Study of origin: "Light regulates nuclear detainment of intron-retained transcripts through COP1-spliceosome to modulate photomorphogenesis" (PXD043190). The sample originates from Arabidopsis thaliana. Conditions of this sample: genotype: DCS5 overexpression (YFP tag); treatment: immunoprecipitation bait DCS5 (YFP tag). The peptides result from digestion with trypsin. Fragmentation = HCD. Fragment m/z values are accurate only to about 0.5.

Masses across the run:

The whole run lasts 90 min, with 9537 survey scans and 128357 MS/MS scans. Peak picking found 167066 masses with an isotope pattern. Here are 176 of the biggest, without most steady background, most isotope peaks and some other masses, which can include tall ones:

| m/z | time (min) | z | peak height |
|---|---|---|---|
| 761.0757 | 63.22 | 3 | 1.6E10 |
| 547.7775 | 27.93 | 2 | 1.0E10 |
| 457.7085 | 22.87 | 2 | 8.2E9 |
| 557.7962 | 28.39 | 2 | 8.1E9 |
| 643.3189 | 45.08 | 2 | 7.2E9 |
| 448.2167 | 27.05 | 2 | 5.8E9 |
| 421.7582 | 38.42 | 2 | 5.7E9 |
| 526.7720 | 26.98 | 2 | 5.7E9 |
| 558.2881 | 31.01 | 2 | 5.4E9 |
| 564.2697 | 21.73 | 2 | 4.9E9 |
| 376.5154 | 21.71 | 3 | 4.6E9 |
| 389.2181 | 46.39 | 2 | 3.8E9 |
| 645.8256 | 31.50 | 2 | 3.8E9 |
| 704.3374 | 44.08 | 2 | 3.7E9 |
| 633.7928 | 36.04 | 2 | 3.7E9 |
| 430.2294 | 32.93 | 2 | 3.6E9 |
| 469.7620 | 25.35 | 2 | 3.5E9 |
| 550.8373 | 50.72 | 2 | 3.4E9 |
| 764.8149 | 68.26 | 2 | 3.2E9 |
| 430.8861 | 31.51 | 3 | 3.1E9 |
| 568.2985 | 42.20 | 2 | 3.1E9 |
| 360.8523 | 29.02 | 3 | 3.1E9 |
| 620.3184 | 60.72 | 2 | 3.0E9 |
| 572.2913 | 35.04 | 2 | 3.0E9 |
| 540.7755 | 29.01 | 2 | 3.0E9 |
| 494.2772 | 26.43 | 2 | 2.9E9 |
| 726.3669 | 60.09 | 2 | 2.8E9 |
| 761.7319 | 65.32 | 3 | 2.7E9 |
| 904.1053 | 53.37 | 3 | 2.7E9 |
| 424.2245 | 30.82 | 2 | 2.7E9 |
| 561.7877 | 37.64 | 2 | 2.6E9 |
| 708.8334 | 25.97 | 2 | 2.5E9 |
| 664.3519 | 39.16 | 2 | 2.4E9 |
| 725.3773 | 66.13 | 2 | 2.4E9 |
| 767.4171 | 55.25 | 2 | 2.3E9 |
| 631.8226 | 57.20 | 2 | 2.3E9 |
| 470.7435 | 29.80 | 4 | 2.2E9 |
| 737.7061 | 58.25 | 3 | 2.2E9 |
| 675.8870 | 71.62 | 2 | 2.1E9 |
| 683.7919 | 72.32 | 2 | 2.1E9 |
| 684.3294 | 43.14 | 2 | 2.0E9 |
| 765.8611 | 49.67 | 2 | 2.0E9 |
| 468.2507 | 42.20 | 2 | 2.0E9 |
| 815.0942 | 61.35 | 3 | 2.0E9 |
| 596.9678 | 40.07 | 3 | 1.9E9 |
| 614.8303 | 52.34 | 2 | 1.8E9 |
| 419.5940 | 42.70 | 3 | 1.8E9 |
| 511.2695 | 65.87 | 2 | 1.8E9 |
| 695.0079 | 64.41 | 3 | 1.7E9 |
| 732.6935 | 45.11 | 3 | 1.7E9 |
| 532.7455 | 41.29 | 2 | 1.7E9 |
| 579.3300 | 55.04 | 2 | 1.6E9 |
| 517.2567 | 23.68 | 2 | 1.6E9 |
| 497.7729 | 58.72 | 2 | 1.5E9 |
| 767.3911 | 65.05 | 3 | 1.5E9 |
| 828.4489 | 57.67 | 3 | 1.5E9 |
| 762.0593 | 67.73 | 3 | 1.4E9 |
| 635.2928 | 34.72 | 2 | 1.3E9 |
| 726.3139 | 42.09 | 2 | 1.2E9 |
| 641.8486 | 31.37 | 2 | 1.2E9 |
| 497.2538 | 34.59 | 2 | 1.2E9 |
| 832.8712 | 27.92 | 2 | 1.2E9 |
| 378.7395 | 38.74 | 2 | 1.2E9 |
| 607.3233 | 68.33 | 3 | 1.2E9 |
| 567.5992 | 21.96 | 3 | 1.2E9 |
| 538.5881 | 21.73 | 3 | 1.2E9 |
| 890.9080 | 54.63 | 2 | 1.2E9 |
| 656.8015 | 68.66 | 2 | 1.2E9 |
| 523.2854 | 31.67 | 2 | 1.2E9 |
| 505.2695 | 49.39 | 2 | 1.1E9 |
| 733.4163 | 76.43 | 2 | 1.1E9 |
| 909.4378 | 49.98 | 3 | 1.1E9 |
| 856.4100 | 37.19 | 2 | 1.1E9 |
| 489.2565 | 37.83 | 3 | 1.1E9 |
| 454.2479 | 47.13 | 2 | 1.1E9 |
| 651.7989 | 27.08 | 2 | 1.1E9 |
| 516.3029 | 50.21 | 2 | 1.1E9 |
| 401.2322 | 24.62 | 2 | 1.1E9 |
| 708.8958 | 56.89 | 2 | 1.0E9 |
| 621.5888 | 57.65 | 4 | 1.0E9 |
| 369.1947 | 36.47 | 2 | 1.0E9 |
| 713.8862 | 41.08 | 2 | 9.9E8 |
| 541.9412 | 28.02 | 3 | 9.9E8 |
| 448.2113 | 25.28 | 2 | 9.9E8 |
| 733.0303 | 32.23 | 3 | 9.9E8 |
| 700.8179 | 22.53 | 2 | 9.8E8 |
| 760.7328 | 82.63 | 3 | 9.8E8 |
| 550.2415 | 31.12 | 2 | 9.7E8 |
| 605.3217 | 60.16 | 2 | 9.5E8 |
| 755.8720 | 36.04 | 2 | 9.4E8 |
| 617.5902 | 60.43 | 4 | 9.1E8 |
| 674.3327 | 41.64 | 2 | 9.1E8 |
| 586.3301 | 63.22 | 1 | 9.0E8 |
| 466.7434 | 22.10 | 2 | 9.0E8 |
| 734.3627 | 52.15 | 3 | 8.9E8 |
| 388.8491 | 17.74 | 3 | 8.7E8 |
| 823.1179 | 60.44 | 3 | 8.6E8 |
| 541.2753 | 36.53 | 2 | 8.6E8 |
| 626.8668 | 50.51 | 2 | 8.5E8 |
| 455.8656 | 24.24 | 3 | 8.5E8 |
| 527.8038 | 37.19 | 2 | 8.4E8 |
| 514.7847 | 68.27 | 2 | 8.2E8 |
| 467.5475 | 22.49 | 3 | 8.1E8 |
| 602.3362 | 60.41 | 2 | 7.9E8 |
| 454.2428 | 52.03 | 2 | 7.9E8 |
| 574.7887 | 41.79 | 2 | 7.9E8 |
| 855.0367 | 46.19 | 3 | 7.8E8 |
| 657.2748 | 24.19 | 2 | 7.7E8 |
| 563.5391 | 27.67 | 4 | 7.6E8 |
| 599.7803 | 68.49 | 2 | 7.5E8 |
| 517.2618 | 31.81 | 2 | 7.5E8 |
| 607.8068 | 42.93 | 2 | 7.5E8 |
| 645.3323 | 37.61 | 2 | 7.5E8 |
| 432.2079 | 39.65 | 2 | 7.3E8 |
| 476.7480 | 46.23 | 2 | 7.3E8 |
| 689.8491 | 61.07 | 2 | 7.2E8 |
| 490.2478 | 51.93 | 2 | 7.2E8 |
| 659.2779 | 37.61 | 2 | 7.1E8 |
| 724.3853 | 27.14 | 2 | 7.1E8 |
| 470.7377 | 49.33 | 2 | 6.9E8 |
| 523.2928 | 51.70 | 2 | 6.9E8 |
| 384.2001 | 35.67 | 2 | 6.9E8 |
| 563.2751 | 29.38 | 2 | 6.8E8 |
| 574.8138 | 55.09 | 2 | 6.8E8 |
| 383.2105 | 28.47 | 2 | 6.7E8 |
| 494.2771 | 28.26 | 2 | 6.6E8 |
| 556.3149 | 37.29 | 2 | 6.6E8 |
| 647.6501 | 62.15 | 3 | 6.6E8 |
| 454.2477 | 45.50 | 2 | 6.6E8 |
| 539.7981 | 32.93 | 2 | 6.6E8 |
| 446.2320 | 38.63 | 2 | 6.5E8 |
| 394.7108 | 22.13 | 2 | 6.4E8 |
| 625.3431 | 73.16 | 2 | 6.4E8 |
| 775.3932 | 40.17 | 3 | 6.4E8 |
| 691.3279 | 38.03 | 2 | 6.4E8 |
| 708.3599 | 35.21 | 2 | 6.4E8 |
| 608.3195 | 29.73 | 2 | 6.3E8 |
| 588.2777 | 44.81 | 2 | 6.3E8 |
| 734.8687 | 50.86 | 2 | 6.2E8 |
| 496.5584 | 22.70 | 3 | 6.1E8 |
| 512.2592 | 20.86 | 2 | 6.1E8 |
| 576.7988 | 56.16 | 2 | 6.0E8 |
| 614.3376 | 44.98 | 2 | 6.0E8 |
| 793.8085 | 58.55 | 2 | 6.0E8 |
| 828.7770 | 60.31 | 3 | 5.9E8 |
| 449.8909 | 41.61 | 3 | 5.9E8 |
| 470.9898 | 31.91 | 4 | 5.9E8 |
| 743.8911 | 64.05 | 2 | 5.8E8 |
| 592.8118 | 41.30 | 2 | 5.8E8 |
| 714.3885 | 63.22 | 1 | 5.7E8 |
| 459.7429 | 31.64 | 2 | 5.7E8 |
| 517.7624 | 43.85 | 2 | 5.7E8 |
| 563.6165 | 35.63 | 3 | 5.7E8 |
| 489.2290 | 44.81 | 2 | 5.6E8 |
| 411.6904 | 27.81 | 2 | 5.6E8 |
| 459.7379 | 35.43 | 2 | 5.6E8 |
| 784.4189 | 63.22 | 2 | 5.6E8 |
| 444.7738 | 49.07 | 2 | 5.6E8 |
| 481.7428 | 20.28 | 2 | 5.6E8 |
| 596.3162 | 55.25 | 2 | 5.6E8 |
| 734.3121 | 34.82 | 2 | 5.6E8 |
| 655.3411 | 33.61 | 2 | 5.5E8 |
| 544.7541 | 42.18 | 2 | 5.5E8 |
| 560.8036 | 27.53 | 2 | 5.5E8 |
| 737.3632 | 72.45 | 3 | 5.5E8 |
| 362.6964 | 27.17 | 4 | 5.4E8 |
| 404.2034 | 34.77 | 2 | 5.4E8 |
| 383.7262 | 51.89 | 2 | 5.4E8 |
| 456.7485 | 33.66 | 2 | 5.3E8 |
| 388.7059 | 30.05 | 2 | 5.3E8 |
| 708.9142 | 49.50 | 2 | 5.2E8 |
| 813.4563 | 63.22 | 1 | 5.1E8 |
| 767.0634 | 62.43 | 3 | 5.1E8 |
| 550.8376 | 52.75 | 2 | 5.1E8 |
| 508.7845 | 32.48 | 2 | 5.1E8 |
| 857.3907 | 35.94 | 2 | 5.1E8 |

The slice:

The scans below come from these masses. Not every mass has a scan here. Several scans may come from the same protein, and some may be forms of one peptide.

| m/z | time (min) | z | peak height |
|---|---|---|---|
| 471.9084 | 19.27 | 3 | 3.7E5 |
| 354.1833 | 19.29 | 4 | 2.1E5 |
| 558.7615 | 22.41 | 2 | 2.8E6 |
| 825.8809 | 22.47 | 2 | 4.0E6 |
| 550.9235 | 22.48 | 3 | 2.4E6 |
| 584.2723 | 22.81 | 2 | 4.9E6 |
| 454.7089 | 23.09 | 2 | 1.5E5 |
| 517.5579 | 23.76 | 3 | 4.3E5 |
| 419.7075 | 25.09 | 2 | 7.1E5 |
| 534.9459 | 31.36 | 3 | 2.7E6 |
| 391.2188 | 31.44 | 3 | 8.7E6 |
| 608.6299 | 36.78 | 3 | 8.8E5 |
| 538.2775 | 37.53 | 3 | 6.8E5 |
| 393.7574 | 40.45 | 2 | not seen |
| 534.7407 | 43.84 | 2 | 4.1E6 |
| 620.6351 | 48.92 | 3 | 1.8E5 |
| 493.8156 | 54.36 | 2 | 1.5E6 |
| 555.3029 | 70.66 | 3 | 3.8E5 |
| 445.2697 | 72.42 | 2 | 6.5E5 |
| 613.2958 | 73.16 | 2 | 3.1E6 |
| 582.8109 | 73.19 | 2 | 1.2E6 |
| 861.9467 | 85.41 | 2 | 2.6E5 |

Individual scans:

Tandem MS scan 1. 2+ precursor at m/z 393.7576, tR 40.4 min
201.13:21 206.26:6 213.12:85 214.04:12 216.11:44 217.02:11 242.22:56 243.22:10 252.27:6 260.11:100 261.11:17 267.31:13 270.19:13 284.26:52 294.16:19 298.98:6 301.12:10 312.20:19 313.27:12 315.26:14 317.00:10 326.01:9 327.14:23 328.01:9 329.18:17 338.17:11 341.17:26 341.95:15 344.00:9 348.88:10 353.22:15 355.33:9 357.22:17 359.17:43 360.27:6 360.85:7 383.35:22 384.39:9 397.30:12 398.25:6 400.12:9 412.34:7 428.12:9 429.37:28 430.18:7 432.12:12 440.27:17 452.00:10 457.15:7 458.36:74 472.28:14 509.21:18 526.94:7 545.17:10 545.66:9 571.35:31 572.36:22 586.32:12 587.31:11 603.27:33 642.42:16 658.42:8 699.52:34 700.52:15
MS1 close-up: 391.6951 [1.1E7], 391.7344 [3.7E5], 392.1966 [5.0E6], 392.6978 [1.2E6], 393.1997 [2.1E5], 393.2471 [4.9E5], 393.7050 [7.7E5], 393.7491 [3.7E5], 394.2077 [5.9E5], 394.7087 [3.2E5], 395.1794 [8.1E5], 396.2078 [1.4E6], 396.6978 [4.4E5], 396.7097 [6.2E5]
Proposed peptides:
- SGAIVVLK	confident, 99%
Interpreted peaks: 260.11: y_2; 359.17: y_3; 458.36: y_4; 571.35: y_5; 642.42: y_6; 699.52: y_7; 216.11: b_3; 329.18: b_4; 242.22: y_2-H2O; 360.27: y_3 iso1; 700.52: y_7 iso1

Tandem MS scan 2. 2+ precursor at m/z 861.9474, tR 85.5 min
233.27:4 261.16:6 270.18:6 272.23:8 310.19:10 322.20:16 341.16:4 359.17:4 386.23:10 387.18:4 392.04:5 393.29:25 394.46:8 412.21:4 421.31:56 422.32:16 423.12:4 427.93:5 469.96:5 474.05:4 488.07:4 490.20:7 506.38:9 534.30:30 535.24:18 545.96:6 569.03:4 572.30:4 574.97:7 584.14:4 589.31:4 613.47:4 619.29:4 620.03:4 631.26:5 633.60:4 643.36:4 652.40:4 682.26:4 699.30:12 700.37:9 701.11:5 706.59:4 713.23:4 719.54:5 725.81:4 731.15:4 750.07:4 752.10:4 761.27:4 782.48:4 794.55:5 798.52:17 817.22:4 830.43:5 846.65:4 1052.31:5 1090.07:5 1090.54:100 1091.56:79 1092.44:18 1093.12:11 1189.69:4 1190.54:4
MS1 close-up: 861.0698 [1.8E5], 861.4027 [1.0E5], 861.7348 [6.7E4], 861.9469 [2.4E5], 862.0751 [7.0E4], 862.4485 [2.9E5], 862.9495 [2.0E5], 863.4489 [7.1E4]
Proposed peptides:
- [-17.0265]-QLPVLVPYMPTDNPR	confident, 99%
Interpreted peaks: 272.23: y_2; 386.23: y_3; 699.30: y_6; 830.43: y_7; 1090.54: y_9; 1189.69: y_10; 322.20: b_3; 421.31: b_4; 534.30: b_5; 682.26: y_6-NH3; 393.29: a_4; 506.38: a_5; 422.32: b_4 iso1; 1091.56: y_9 iso1; 1190.54: y_10 iso1

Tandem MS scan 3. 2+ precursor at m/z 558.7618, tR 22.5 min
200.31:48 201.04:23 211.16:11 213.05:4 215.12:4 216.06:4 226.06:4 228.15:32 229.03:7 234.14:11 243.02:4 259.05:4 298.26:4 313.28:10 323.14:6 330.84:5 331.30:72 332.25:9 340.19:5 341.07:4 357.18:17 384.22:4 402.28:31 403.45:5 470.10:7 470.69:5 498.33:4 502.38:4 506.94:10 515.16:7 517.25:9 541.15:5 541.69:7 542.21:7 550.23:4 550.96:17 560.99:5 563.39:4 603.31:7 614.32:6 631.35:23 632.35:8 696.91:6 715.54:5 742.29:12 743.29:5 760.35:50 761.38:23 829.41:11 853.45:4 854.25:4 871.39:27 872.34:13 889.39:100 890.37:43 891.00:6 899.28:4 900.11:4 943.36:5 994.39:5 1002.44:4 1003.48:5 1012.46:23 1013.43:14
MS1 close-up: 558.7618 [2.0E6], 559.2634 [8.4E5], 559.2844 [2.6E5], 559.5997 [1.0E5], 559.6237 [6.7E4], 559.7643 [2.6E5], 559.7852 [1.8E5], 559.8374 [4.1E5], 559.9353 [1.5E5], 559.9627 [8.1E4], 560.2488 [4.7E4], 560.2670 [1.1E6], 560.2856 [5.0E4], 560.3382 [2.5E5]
Proposed peptides: no peptide assigned

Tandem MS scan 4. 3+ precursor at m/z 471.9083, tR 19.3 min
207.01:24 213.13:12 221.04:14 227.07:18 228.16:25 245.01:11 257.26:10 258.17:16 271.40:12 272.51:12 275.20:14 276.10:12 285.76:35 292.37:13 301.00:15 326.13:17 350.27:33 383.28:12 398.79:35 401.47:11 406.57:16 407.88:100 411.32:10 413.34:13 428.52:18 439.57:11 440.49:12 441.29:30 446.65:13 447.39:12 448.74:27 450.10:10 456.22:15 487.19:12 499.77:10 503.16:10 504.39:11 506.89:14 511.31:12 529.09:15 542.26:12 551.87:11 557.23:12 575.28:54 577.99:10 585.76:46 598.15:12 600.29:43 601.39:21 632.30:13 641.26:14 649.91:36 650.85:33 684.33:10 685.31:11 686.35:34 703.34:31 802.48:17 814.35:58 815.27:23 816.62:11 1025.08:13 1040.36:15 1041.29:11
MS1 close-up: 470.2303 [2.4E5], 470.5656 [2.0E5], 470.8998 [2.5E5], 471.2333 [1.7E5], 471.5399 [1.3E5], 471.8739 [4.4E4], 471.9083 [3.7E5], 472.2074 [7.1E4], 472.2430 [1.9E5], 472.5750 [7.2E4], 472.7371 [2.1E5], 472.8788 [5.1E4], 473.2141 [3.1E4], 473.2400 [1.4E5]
Proposed peptides:
- RFHEEDPEVKK	confident, 99%
Interpreted peaks: 275.20: y_2; 503.16: y_4; 600.29: y_5; 301.00: y_5²⁺; 487.19: y_8²⁺; 441.29: b_3; 285.76: b_4²⁺; 350.27: b_5²⁺; 814.35: b_6; 407.88: b_6²⁺; 456.22: b_7²⁺; 1040.36: b_8; 257.26: y_2-H2O; 258.17: y_2-NH3; 398.79: b_6-H2O²⁺; 447.39: b_7-H2O²⁺; 601.39: y_5 iso1; 815.27: b_6 iso1; 1041.29: b_8 iso1

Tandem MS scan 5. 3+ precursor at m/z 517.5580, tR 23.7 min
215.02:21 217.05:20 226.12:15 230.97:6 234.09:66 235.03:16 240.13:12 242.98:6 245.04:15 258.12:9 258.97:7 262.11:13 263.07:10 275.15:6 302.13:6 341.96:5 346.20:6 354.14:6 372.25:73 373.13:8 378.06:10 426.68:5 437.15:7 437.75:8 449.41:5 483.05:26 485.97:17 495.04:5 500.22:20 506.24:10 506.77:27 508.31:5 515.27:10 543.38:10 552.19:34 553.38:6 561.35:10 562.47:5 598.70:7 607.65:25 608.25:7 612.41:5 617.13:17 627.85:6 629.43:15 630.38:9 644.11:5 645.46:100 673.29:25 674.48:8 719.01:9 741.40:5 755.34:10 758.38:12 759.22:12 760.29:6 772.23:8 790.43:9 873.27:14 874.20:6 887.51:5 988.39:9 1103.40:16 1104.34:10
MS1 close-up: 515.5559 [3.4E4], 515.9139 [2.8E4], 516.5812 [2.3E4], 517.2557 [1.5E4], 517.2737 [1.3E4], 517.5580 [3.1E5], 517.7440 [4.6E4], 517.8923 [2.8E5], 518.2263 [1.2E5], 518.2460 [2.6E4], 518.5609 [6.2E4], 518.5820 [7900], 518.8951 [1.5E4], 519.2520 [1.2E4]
Proposed peptides:
- NFGEDDDEEKPQK	confident, 99%
Interpreted peaks: 275.15: y_2; 372.25: y_3; 500.22: y_4; 629.43: y_5; 758.38: y_6; 873.27: y_7; 437.15: y_7²⁺; 988.39: y_8; 495.04: y_8²⁺; 1103.40: y_9; 552.19: y_9²⁺; 617.13: y_10²⁺; 645.46: y_11²⁺; 719.01: y_12²⁺; 262.11: b_2; 258.12: y_2-NH3; 354.14: y_3-H2O; 612.41: y_5-NH3; 741.40: y_6-NH3; 543.38: y_9-H2O²⁺; 245.04: b_2-NH3; 302.13: b_3-NH3; 234.09: a_2; 373.13: y_3 iso1; 874.20: y_7 iso1; 1104.34: y_9 iso1

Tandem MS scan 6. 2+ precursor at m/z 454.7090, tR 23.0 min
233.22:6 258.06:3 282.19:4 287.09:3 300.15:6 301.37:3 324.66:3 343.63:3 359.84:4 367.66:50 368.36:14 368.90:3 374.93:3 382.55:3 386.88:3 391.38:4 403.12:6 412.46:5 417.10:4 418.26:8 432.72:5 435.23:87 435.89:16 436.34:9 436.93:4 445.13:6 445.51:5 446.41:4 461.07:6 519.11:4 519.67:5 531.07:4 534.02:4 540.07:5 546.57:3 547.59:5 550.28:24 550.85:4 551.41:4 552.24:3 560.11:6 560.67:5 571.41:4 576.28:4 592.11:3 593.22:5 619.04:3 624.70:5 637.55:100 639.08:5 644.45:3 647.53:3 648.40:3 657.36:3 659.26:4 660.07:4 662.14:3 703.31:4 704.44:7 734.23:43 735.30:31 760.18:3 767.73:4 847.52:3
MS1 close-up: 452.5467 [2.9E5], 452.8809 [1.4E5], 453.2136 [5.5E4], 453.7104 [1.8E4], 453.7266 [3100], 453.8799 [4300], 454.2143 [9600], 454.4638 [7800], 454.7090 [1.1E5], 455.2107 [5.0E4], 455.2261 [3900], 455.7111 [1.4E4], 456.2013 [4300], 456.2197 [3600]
Proposed peptides:
- SSPSDPYR	confident, 99%
Interpreted peaks: 435.23: y_3; 550.28: y_4; 637.55: y_5; 367.66: y_6²⁺; 734.23: y_6 or b_7

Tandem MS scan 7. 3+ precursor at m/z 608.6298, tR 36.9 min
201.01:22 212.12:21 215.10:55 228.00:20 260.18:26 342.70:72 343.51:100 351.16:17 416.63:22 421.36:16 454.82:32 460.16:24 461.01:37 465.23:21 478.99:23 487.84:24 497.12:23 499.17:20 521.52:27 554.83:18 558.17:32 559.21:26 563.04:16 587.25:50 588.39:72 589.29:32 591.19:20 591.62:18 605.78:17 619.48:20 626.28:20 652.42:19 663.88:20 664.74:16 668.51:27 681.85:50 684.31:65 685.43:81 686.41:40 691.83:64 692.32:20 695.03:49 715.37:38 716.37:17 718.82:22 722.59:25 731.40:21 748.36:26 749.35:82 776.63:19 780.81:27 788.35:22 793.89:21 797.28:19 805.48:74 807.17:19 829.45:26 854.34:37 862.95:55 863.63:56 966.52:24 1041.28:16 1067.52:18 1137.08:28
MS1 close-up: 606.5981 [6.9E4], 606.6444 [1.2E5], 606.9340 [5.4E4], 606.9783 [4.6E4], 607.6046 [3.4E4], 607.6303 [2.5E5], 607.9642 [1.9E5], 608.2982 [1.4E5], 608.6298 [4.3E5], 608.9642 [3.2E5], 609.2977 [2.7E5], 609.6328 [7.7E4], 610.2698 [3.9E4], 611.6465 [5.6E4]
Proposed peptides:
- VDLNGEETHNPSAAELK	confident, 99%
Interpreted peaks: 260.18: y_2; 460.16: y_4; 715.37: y_7; 829.45: y_8; 966.52: y_9; 1067.52: y_10; 691.83: y_13²⁺; 749.35: y_14²⁺; 805.48: y_15²⁺; 862.95: y_16²⁺; 215.10: b_2; 499.17: b_5; 718.82: b_14²⁺; 716.37: y_7 iso1

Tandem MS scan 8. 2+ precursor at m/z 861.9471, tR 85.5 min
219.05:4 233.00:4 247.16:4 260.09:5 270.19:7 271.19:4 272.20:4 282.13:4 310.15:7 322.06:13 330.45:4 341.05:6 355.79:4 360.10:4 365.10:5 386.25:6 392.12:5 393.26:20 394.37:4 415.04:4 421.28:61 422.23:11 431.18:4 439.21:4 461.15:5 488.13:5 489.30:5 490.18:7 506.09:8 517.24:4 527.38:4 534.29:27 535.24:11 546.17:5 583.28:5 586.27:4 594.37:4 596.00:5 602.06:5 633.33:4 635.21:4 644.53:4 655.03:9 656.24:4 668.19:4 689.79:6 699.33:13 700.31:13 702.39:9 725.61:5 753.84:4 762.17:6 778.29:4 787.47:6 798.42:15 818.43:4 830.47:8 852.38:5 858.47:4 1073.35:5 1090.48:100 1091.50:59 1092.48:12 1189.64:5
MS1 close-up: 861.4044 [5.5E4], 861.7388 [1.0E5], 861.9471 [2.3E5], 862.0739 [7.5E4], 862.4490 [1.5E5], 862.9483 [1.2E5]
Same precursor as scan 2 and at about the same time. Recurring here: that scan's b_4, b_5, y_2, y_3, y_6, y_7, y_9 and y_10.
Proposed peptides:
- [-17.0265]-QLPVLVPYMPTDNPR	confident, 99%
Interpreted peaks: 272.20: y_2; 386.25: y_3; 699.33: y_6; 830.47: y_7; 1090.48: y_9; 1189.64: y_10; 322.06: b_3; 421.28: b_4; 534.29: b_5; 633.33: b_6; 517.24: b_5-NH3; 393.26: a_4; 702.39: a_7; 422.23: b_4 iso1; 535.24: b_5 iso1; 1091.50: y_9 iso1

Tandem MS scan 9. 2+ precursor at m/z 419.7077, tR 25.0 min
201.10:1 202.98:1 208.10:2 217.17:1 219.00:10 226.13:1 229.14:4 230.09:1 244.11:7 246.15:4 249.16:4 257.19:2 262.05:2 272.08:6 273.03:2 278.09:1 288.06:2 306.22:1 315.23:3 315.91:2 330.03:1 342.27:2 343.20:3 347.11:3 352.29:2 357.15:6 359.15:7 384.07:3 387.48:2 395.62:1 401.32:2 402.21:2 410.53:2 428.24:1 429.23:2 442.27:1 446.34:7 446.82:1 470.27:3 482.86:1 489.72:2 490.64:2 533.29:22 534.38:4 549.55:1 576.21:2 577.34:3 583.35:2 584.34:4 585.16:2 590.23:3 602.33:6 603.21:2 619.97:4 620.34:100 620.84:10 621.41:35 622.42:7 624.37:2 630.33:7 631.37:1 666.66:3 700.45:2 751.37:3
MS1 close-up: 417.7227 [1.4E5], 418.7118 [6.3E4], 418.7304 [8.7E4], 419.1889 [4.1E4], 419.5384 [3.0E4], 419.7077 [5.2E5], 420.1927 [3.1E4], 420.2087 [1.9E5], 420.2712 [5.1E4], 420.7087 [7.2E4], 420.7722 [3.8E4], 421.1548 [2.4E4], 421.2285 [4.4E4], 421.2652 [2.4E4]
Proposed peptides:
- SMSSSLAR	confident, 99%
Interpreted peaks: 246.15: y_2; 359.15: y_3; 446.34: y_4; 533.29: y_5; 620.34: y_6; 751.37: y_7; 219.00: b_2; 229.14: y_2-NH3; 342.27: y_3-NH3; 602.33: y_6-H2O; 534.38: y_5 iso1

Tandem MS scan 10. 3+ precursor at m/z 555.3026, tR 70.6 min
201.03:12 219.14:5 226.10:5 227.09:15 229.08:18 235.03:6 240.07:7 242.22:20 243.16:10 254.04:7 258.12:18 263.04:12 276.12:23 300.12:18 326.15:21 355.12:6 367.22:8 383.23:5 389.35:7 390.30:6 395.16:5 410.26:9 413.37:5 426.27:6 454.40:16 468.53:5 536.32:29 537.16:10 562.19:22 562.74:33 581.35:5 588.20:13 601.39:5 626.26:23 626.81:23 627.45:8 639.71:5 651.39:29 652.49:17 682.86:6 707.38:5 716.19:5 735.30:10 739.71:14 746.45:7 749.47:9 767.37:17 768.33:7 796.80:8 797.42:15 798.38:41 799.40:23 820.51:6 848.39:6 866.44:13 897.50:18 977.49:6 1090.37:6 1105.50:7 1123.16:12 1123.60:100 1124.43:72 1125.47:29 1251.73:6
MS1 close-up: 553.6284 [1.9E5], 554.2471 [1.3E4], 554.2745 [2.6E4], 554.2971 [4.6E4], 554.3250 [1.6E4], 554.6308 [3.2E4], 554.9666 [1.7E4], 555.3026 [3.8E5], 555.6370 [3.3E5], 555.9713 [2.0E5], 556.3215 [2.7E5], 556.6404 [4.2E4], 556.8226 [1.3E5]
Proposed peptides:
- ADLLKPEVFDFIEK	confident, 99%
Interpreted peaks: 276.12: y_2; 389.35: y_3; 536.32: y_4; 651.39: y_5; 326.15: y_5²⁺; 798.38: y_6; 897.50: y_7; 1123.60: y_9; 562.74: y_9²⁺; 1251.73: y_10; 626.26: y_10²⁺; 682.86: y_11²⁺; 739.71: y_12²⁺; 797.42: y_13²⁺; 300.12: b_3; 413.37: b_4; 767.37: b_7; 866.44: b_8; 258.12: y_2-H2O; 1105.50: y_9-H2O; 395.16: b_4-H2O; 848.39: b_8-H2O; 537.16: y_4 iso1; 768.33: b_7 iso1; 799.40: y_6 iso1; 1124.43: y_9 iso1

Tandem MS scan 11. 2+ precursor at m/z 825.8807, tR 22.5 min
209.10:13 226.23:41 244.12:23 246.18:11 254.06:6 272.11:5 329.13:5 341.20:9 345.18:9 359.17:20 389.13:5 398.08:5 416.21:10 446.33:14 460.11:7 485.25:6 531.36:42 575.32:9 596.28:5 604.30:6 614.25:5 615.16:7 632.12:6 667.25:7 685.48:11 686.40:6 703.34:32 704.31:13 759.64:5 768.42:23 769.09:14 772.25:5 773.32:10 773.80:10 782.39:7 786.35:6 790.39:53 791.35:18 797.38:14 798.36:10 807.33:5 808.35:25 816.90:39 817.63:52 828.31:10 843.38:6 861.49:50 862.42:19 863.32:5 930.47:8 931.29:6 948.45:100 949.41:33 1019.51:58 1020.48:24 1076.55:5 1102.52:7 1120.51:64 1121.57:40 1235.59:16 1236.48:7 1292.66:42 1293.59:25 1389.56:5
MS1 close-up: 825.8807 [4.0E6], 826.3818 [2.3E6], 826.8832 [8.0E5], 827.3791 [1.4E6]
Proposed peptides:
- DKDGDTASASQETVAR	confident, 99%
Interpreted peaks: 246.18: y_2; 345.18: y_3; 446.33: y_4; 575.32: y_5; 861.49: y_8; 1019.51: y_10; 1120.51: y_11; 1235.59: y_12; 1292.66: y_13; 768.42: y_15²⁺; 244.12: b_2; 359.17: b_3; 416.21: b_4; 531.36: b_5; 1076.55: b_11; 1102.52: y_11-H2O; 1389.56: y_14-H2O; 226.23: b_2-H2O; 341.20: b_3-H2O; 398.08: b_4-H2O; 614.25: b_6-H2O; 615.16: b_6-NH3; 772.25: b_8-H2O; 773.32: b_8-NH3; 604.30: a_6; 685.48: y_6-H2O or b_7-H2O; 703.34: b_7 or y_6; 790.39: y_7 or b_8; 930.47: y_9-H2O or b_10-H2O; 948.45: y_9 or b_10; 816.90: p-H2O²⁺; 862.42: y_8 iso1; 1020.48: y_10 iso1; 1121.57: y_11 iso1; 1236.48: y_12 iso1; 1293.59: y_13 iso1

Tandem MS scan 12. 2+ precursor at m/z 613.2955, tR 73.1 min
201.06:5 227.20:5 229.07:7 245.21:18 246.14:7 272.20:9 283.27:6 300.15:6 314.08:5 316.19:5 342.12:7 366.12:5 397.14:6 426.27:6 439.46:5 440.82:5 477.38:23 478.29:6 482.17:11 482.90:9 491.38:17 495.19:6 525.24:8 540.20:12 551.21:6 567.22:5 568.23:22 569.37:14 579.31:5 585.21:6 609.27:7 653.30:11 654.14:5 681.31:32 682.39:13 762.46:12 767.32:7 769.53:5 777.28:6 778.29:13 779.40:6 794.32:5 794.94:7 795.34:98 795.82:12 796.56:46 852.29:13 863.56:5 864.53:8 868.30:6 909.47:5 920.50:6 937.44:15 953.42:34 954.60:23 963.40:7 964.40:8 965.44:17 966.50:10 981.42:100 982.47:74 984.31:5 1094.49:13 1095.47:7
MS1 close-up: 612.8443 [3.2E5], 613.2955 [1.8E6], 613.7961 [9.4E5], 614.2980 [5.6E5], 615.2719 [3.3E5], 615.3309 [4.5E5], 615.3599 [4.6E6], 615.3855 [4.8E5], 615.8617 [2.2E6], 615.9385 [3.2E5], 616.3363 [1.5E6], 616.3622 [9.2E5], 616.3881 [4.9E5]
Proposed peptides:
- DAEDHINWLL	probable, 95%
Interpreted peaks: 245.21: y_2; 316.19: b_3; 568.23: b_5; 681.31: b_6; 981.42: b_8; 491.38: b_8²⁺; 1094.49: b_9; 227.20: y_2-H2O; 777.28: b_7-H2O; 778.29: b_7-NH3; 963.40: b_8-H2O; 964.40: b_8-NH3; 540.20: a_5; 653.30: a_6; 767.32: a_7; 953.42: a_8; 795.34: b_7 or y_6; 682.39: b_6 iso1; 779.40: b_7-NH3 iso1; 982.47: b_8 iso1; 1095.47: b_9 iso1

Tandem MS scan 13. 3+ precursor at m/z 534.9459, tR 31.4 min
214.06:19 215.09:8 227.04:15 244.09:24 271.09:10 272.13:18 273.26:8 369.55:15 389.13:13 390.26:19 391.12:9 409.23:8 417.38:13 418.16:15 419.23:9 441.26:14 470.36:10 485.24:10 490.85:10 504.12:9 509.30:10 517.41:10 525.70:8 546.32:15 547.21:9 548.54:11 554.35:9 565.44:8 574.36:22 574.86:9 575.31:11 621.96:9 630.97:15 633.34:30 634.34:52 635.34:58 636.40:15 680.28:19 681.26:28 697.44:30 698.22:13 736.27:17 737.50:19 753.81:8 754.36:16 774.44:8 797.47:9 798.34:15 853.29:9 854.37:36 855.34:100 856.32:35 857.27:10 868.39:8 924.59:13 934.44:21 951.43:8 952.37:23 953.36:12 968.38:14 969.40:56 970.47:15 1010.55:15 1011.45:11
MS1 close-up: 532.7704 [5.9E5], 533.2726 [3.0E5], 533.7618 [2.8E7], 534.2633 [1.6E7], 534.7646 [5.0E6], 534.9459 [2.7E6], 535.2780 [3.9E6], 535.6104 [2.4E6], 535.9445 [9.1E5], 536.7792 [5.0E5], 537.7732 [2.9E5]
Proposed peptides:
- DQVLHSGEGPIHSVK	confident, 99%
Interpreted peaks: 470.36: y_4; 1010.55: y_10; 574.36: y_11²⁺; 630.97: y_12²⁺; 244.09: b_2; 369.55: y_7²⁺ or b_7²⁺; 737.50: y_7 or b_7; 1011.45: y_10 iso1

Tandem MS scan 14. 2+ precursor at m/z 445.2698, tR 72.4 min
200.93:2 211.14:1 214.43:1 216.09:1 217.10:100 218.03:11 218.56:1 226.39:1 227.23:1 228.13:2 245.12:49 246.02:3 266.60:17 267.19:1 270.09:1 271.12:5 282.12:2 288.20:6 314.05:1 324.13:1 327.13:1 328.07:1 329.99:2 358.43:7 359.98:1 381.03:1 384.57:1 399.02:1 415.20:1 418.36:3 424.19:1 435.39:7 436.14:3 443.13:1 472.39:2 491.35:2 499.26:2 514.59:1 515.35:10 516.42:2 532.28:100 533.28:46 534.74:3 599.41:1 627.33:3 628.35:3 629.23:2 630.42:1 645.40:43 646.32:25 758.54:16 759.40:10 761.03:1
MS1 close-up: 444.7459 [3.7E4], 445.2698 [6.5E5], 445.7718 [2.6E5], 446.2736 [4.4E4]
Proposed peptides:
- MLLPFLR	confident, 98%
Interpreted peaks: 288.20: y_2; 435.39: y_3; 532.28: y_4; 266.60: y_4²⁺; 645.40: y_5; 758.54: y_6; 245.12: b_2; 271.12: y_2-NH3; 418.36: y_3-NH3; 515.35: y_4-NH3; 627.33: y_5-H2O; 628.35: y_5-NH3; 217.10: a_2; 516.42: y_4-NH3 iso1; 533.28: y_4 iso1

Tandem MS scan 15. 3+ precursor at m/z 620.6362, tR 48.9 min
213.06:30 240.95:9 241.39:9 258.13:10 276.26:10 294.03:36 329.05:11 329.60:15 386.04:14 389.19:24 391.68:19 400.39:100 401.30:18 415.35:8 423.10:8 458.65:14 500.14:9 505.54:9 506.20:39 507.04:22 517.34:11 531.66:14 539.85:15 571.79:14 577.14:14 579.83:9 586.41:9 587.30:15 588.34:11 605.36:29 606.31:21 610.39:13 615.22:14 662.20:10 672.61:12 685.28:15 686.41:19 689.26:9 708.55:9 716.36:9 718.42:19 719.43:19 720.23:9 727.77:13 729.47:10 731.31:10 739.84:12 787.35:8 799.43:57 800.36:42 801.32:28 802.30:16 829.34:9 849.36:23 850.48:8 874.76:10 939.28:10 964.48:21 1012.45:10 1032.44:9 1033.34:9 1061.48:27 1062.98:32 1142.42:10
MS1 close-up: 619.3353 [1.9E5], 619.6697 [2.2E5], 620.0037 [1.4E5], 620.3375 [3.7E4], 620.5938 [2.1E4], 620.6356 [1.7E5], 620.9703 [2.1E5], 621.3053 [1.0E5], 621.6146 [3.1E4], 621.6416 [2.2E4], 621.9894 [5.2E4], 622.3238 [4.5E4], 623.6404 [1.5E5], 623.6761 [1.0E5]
Proposed peptides:
- HRYEVNPDMISEIEK	confident, 99%
Interpreted peaks: 389.19: y_3; 605.36: y_5; 718.42: y_6; 849.36: y_7; 964.48: y_8; 1061.48: y_9; 685.28: b_5; 799.43: b_6; 400.39: b_6²⁺; 506.20: b_8²⁺; 1142.42: b_9; 571.79: b_9²⁺; 258.13: y_2-H2O; 587.30: y_5-H2O; 294.03: b_2 or b_4²⁺; 850.48: y_7 iso1

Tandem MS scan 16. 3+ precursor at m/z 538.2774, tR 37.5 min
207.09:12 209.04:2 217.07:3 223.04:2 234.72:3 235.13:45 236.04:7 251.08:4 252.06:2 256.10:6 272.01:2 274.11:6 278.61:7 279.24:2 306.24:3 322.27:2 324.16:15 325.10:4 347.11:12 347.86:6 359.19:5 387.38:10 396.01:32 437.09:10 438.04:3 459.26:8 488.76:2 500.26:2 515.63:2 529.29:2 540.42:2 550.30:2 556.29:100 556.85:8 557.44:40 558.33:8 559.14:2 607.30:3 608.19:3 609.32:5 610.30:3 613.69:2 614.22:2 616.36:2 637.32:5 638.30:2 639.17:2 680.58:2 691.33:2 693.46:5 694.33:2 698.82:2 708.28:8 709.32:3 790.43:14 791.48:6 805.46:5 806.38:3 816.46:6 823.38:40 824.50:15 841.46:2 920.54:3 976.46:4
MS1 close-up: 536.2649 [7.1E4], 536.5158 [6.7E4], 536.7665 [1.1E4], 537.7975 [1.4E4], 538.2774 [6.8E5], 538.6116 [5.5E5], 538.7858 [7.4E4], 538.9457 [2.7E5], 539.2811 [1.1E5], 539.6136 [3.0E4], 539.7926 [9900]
Proposed peptides:
- DTGILHADPHPGNLR	confident, 99%
Interpreted peaks: 459.26: y_4; 556.29: y_5; 278.61: y_5²⁺; 693.46: y_6; 347.11: y_6²⁺; 790.43: y_7; 396.01: y_7²⁺; 976.46: y_9; 217.07: b_2; 274.11: b_3; 500.26: b_5; 637.32: b_6; 708.28: b_7; 823.38: b_8; 920.54: b_9; 256.10: b_3-H2O; 359.19: a_4; 609.32: a_6; 638.30: b_6 iso1; 694.33: y_6 iso1; 709.32: b_7 iso1; 791.48: y_7 iso1; 824.50: b_8 iso1

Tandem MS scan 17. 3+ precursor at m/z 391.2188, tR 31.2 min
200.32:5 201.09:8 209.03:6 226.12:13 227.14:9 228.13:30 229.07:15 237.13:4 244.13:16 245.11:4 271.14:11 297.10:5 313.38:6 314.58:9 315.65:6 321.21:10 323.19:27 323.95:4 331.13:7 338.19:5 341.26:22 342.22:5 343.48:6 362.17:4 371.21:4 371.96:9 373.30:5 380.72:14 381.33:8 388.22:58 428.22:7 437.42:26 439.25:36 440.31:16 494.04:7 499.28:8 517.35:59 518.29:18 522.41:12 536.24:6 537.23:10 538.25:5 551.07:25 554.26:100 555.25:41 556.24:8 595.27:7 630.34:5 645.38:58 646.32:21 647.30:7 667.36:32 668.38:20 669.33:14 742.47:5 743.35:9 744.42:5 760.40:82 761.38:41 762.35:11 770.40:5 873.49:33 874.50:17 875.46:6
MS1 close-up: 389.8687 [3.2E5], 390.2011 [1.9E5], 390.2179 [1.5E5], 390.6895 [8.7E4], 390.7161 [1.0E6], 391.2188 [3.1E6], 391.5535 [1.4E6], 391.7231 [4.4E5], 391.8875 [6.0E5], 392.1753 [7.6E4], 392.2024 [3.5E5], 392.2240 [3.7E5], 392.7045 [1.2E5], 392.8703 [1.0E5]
Proposed peptides:
- AGGLLDKEGGVR	confident, 99%
Interpreted peaks: 331.13: y_3; 388.22: y_4; 517.35: y_5; 645.38: y_6; 323.19: y_6²⁺; 760.40: y_7; 380.72: y_7²⁺; 873.49: y_8; 437.42: y_8²⁺; 494.04: y_9²⁺; 522.41: y_10²⁺; 551.07: y_11²⁺; 371.21: y_4-NH3; 743.35: y_7-NH3; 271.14: a_4; 518.29: y_5 iso1; 646.32: y_6 iso1; 744.42: y_7-NH3 iso1; 761.38: y_7 iso1; 874.50: y_8 iso1

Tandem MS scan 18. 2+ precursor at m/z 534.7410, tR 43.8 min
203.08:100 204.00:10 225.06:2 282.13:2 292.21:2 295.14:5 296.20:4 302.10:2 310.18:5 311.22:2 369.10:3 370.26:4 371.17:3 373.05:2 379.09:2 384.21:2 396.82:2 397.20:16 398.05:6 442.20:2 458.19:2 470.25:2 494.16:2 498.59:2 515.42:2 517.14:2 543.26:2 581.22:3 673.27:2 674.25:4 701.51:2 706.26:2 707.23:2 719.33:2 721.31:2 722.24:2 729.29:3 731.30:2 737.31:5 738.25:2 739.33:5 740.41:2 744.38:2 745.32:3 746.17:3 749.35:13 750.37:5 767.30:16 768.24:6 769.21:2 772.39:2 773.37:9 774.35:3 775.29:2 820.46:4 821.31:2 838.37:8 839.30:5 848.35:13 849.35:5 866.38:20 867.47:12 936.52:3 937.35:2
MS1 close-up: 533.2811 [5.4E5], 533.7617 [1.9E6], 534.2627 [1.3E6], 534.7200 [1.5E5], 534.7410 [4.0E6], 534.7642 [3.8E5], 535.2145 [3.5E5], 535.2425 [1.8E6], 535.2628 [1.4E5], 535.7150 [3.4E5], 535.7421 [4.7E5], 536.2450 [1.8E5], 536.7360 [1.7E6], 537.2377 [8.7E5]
Proposed peptides:
- DGHSPSWVPS	confident, 99%
Interpreted peaks: 203.08: y_2; 310.18: b_3; 397.20: b_4; 581.22: b_6; 767.30: b_7; 866.38: b_8; 470.25: y_4-H2O; 749.35: b_7-H2O; 848.35: b_8-H2O; 369.10: a_4; 739.33: a_7; 838.37: a_8; 398.05: b_4 iso1; 750.37: b_7-H2O iso1; 768.24: b_7 iso1; 849.35: b_8-H2O iso1; 867.47: b_8 iso1

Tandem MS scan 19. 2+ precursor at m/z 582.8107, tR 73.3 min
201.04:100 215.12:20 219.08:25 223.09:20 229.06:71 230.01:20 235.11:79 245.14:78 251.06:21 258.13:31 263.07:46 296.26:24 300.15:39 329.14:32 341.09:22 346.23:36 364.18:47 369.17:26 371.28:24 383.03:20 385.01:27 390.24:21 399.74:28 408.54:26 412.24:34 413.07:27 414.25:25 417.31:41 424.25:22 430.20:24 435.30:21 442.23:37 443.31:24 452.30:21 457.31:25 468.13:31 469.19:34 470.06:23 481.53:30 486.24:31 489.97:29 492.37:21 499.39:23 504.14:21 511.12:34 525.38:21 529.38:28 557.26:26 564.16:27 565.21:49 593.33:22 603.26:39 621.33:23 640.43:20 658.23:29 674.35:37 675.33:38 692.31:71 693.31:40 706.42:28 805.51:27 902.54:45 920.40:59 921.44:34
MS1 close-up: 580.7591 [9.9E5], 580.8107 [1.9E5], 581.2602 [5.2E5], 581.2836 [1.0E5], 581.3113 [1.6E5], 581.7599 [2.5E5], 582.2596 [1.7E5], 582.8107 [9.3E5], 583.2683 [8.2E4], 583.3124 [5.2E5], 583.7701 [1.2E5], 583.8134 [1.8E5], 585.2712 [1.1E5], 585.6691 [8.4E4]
Proposed peptides:
- VYTAGEAIDLL	confident, 99%
Interpreted peaks: 245.14: y_2; 902.54: y_9; 263.07: b_2; 364.18: b_3; 435.30: b_4; 621.33: b_6; 692.31: b_7; 805.51: b_8; 920.40: b_9; 346.23: b_3-H2O; 603.26: b_6-H2O; 235.11: a_2; 693.31: b_7 iso1; 921.44: b_9 iso1

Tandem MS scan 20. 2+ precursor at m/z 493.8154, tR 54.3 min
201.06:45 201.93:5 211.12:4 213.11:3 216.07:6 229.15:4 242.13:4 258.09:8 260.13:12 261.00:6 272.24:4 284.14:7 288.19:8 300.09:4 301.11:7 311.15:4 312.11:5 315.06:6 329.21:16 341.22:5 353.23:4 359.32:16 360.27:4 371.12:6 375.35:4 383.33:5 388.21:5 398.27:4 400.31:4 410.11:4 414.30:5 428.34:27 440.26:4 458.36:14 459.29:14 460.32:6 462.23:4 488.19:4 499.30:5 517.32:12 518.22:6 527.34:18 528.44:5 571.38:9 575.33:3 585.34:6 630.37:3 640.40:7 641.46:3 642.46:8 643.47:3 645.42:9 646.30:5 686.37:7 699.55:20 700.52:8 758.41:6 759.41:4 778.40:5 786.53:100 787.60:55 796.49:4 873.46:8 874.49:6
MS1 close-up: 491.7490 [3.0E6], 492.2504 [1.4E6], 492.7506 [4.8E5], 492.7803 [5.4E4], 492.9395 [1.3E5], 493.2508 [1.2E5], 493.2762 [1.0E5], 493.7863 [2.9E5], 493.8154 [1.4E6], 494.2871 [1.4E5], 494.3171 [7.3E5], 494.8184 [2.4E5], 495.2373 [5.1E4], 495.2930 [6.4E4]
Compared with scan 1, this peptide measures about 200.12 Da heavier. Recurring here: that scan's y_3, y_4, y_5, y_6 and y_7.
Proposed peptides:
- SLSGAIVVLK	confident, 99%
Interpreted peaks: 359.32: y_3; 458.36: y_4; 571.38: y_5; 642.46: y_6; 699.55: y_7; 786.53: y_8; 201.06: b_2; 288.19: b_3; 341.22: y_3-H2O; 398.27: b_5-H2O; 388.21: a_5; 260.13: a_3 or y_2; 360.27: y_3 iso1; 643.47: y_6 iso1; 700.52: y_7 iso1; 787.60: y_8 iso1

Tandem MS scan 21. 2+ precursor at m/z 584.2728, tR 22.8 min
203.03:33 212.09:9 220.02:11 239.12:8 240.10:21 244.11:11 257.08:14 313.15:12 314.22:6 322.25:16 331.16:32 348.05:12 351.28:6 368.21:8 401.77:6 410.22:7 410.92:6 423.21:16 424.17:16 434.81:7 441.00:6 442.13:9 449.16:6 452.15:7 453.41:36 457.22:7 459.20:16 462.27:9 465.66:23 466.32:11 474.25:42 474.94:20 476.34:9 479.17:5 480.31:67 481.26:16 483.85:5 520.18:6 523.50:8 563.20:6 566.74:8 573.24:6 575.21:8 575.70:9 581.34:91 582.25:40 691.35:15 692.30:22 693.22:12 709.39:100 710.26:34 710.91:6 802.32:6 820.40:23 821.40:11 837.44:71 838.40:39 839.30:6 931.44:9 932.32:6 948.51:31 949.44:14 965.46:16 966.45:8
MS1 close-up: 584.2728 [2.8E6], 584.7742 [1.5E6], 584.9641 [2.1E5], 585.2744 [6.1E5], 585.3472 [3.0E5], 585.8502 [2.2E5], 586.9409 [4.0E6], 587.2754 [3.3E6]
Proposed peptides:
- SDQQQTGTFR	confident, 99%
Interpreted peaks: 322.25: y_2; 423.21: y_3; 480.31: y_4; 581.34: y_5; 709.39: y_6; 837.44: y_7; 965.46: y_8; 203.03: b_2; 331.16: b_3; 459.20: b_4; 462.27: y_4-H2O; 691.35: y_6-H2O; 820.40: y_7-NH3; 410.22: y_7-H2O²⁺; 948.51: y_8-NH3; 313.15: b_3-H2O; 442.13: b_4-NH3; 575.21: p-H2O²⁺; 481.26: y_4 iso1; 582.25: y_5 iso1; 710.26: y_6 iso1; 821.40: y_7-NH3 iso1; 838.40: y_7 iso1; 949.44: y_8-NH3 iso1; 966.45: y_8 iso1

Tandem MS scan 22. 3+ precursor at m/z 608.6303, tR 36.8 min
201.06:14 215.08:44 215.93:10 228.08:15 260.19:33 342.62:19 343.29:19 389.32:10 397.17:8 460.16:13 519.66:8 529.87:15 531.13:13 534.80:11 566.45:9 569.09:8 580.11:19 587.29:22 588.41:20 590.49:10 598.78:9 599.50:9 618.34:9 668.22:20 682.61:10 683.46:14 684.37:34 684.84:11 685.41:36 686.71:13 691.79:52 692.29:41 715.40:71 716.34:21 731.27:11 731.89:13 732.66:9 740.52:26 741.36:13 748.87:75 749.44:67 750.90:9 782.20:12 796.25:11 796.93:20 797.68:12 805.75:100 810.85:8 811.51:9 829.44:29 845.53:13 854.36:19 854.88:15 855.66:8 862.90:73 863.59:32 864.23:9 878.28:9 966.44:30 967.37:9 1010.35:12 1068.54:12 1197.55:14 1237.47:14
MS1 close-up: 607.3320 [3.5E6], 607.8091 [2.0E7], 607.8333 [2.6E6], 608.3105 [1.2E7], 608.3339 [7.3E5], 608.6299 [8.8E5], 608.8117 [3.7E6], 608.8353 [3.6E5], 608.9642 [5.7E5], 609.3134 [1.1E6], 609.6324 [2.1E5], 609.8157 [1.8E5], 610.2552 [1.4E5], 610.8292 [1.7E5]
Same precursor as scan 7 and at about the same time. Recurring here: scan 7's y_4, y_7, y_8, y_9, y_13²⁺, y_14²⁺, y_15²⁺ and y_16²⁺.
Proposed peptides:
- VDLNGEETHNPSAAELK	confident, 99%
Interpreted peaks: 260.19: y_2; 389.32: y_3; 460.16: y_4; 618.34: y_6; 715.40: y_7; 829.44: y_8; 966.44: y_9; 598.78: y_11²⁺; 691.79: y_13²⁺; 748.87: y_14²⁺; 805.75: y_15²⁺; 862.90: y_16²⁺; 215.08: b_2; 716.34: y_7 iso1; 967.37: y_9 iso1

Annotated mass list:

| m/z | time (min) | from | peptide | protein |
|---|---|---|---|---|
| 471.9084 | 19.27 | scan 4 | RFHEEDPEVKK | At5g59540 (or a close relative) |
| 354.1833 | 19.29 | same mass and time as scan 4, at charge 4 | RFHEEDPEVKK | At5g59540 (or a close relative) |
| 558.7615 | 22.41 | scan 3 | unlabelled | - |
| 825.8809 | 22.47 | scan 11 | DKDGDTASASQETVAR | RPN10 |
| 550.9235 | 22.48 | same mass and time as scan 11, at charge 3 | DKDGDTASASQETVAR | RPN10 |
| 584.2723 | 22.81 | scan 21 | SDQQQTGTFR | VPS41 |
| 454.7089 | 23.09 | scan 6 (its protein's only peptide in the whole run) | SSPSDPYR | PME25 (rests on one peptide) |
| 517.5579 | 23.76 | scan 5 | NFGEDDDEEKPQK | RPN10 |
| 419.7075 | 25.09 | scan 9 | SMSSSLAR | RPT2 |
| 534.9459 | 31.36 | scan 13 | DQVLHSGEGPIHSVK | VPS41 |
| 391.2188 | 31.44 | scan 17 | AGGLLDKEGGVR | At5g02240 |
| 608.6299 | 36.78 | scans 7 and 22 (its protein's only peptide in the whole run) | VDLNGEETHNPSAAELK | FRO6 (or a close relative) (rests on one peptide) |
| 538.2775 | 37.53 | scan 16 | DTGILHADPHPGNLR | hypothetical protein (A0A7G2ECF9) |
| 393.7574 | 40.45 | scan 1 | SGAIVVLK | RPT2 |
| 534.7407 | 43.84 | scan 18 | DGHSPSWVPS | CAO |
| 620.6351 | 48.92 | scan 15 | HRYEVNPDMISEIEK | CTP synthase (A0A5S9XBQ0) |
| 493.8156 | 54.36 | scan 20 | SLSGAIVVLK | RPT2 |
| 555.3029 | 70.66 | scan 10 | ADLLKPEVFDFIEK | VPS41 |
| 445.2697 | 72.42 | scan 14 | MLLPFLR | VPS41 |
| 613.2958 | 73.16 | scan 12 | DAEDHINWLL | VPS41 |
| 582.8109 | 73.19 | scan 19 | VYTAGEAIDLL | PDAT1 |
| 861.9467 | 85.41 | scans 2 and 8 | [-17.0265]-QLPVLVPYMPTDNPR | VPS41 |

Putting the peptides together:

- Scans 1, 9 and 20: 3 peptides of Root phototropism protein 2 (RPT2, Q682S0). These scans cover residues 13-20 and 139-148 of its 593 residues.
- Scans 2, 8, 10, 12, 13, 14 and 21: 6 peptides of Vacuolar protein sorting-associated protein 41 homolog (VPS41, P93043). These scans cover residues 180-194, 261-270, 403-412, 481-495, 574-587 and 684-690 of its 980 residues.
- Scans 5 and 11: 2 peptides of 26S proteasome non-ATPase regulatory subunit 4 homolog (RPN10, P55034). These scans cover residues 143-155 and 256-271 of its 386 residues.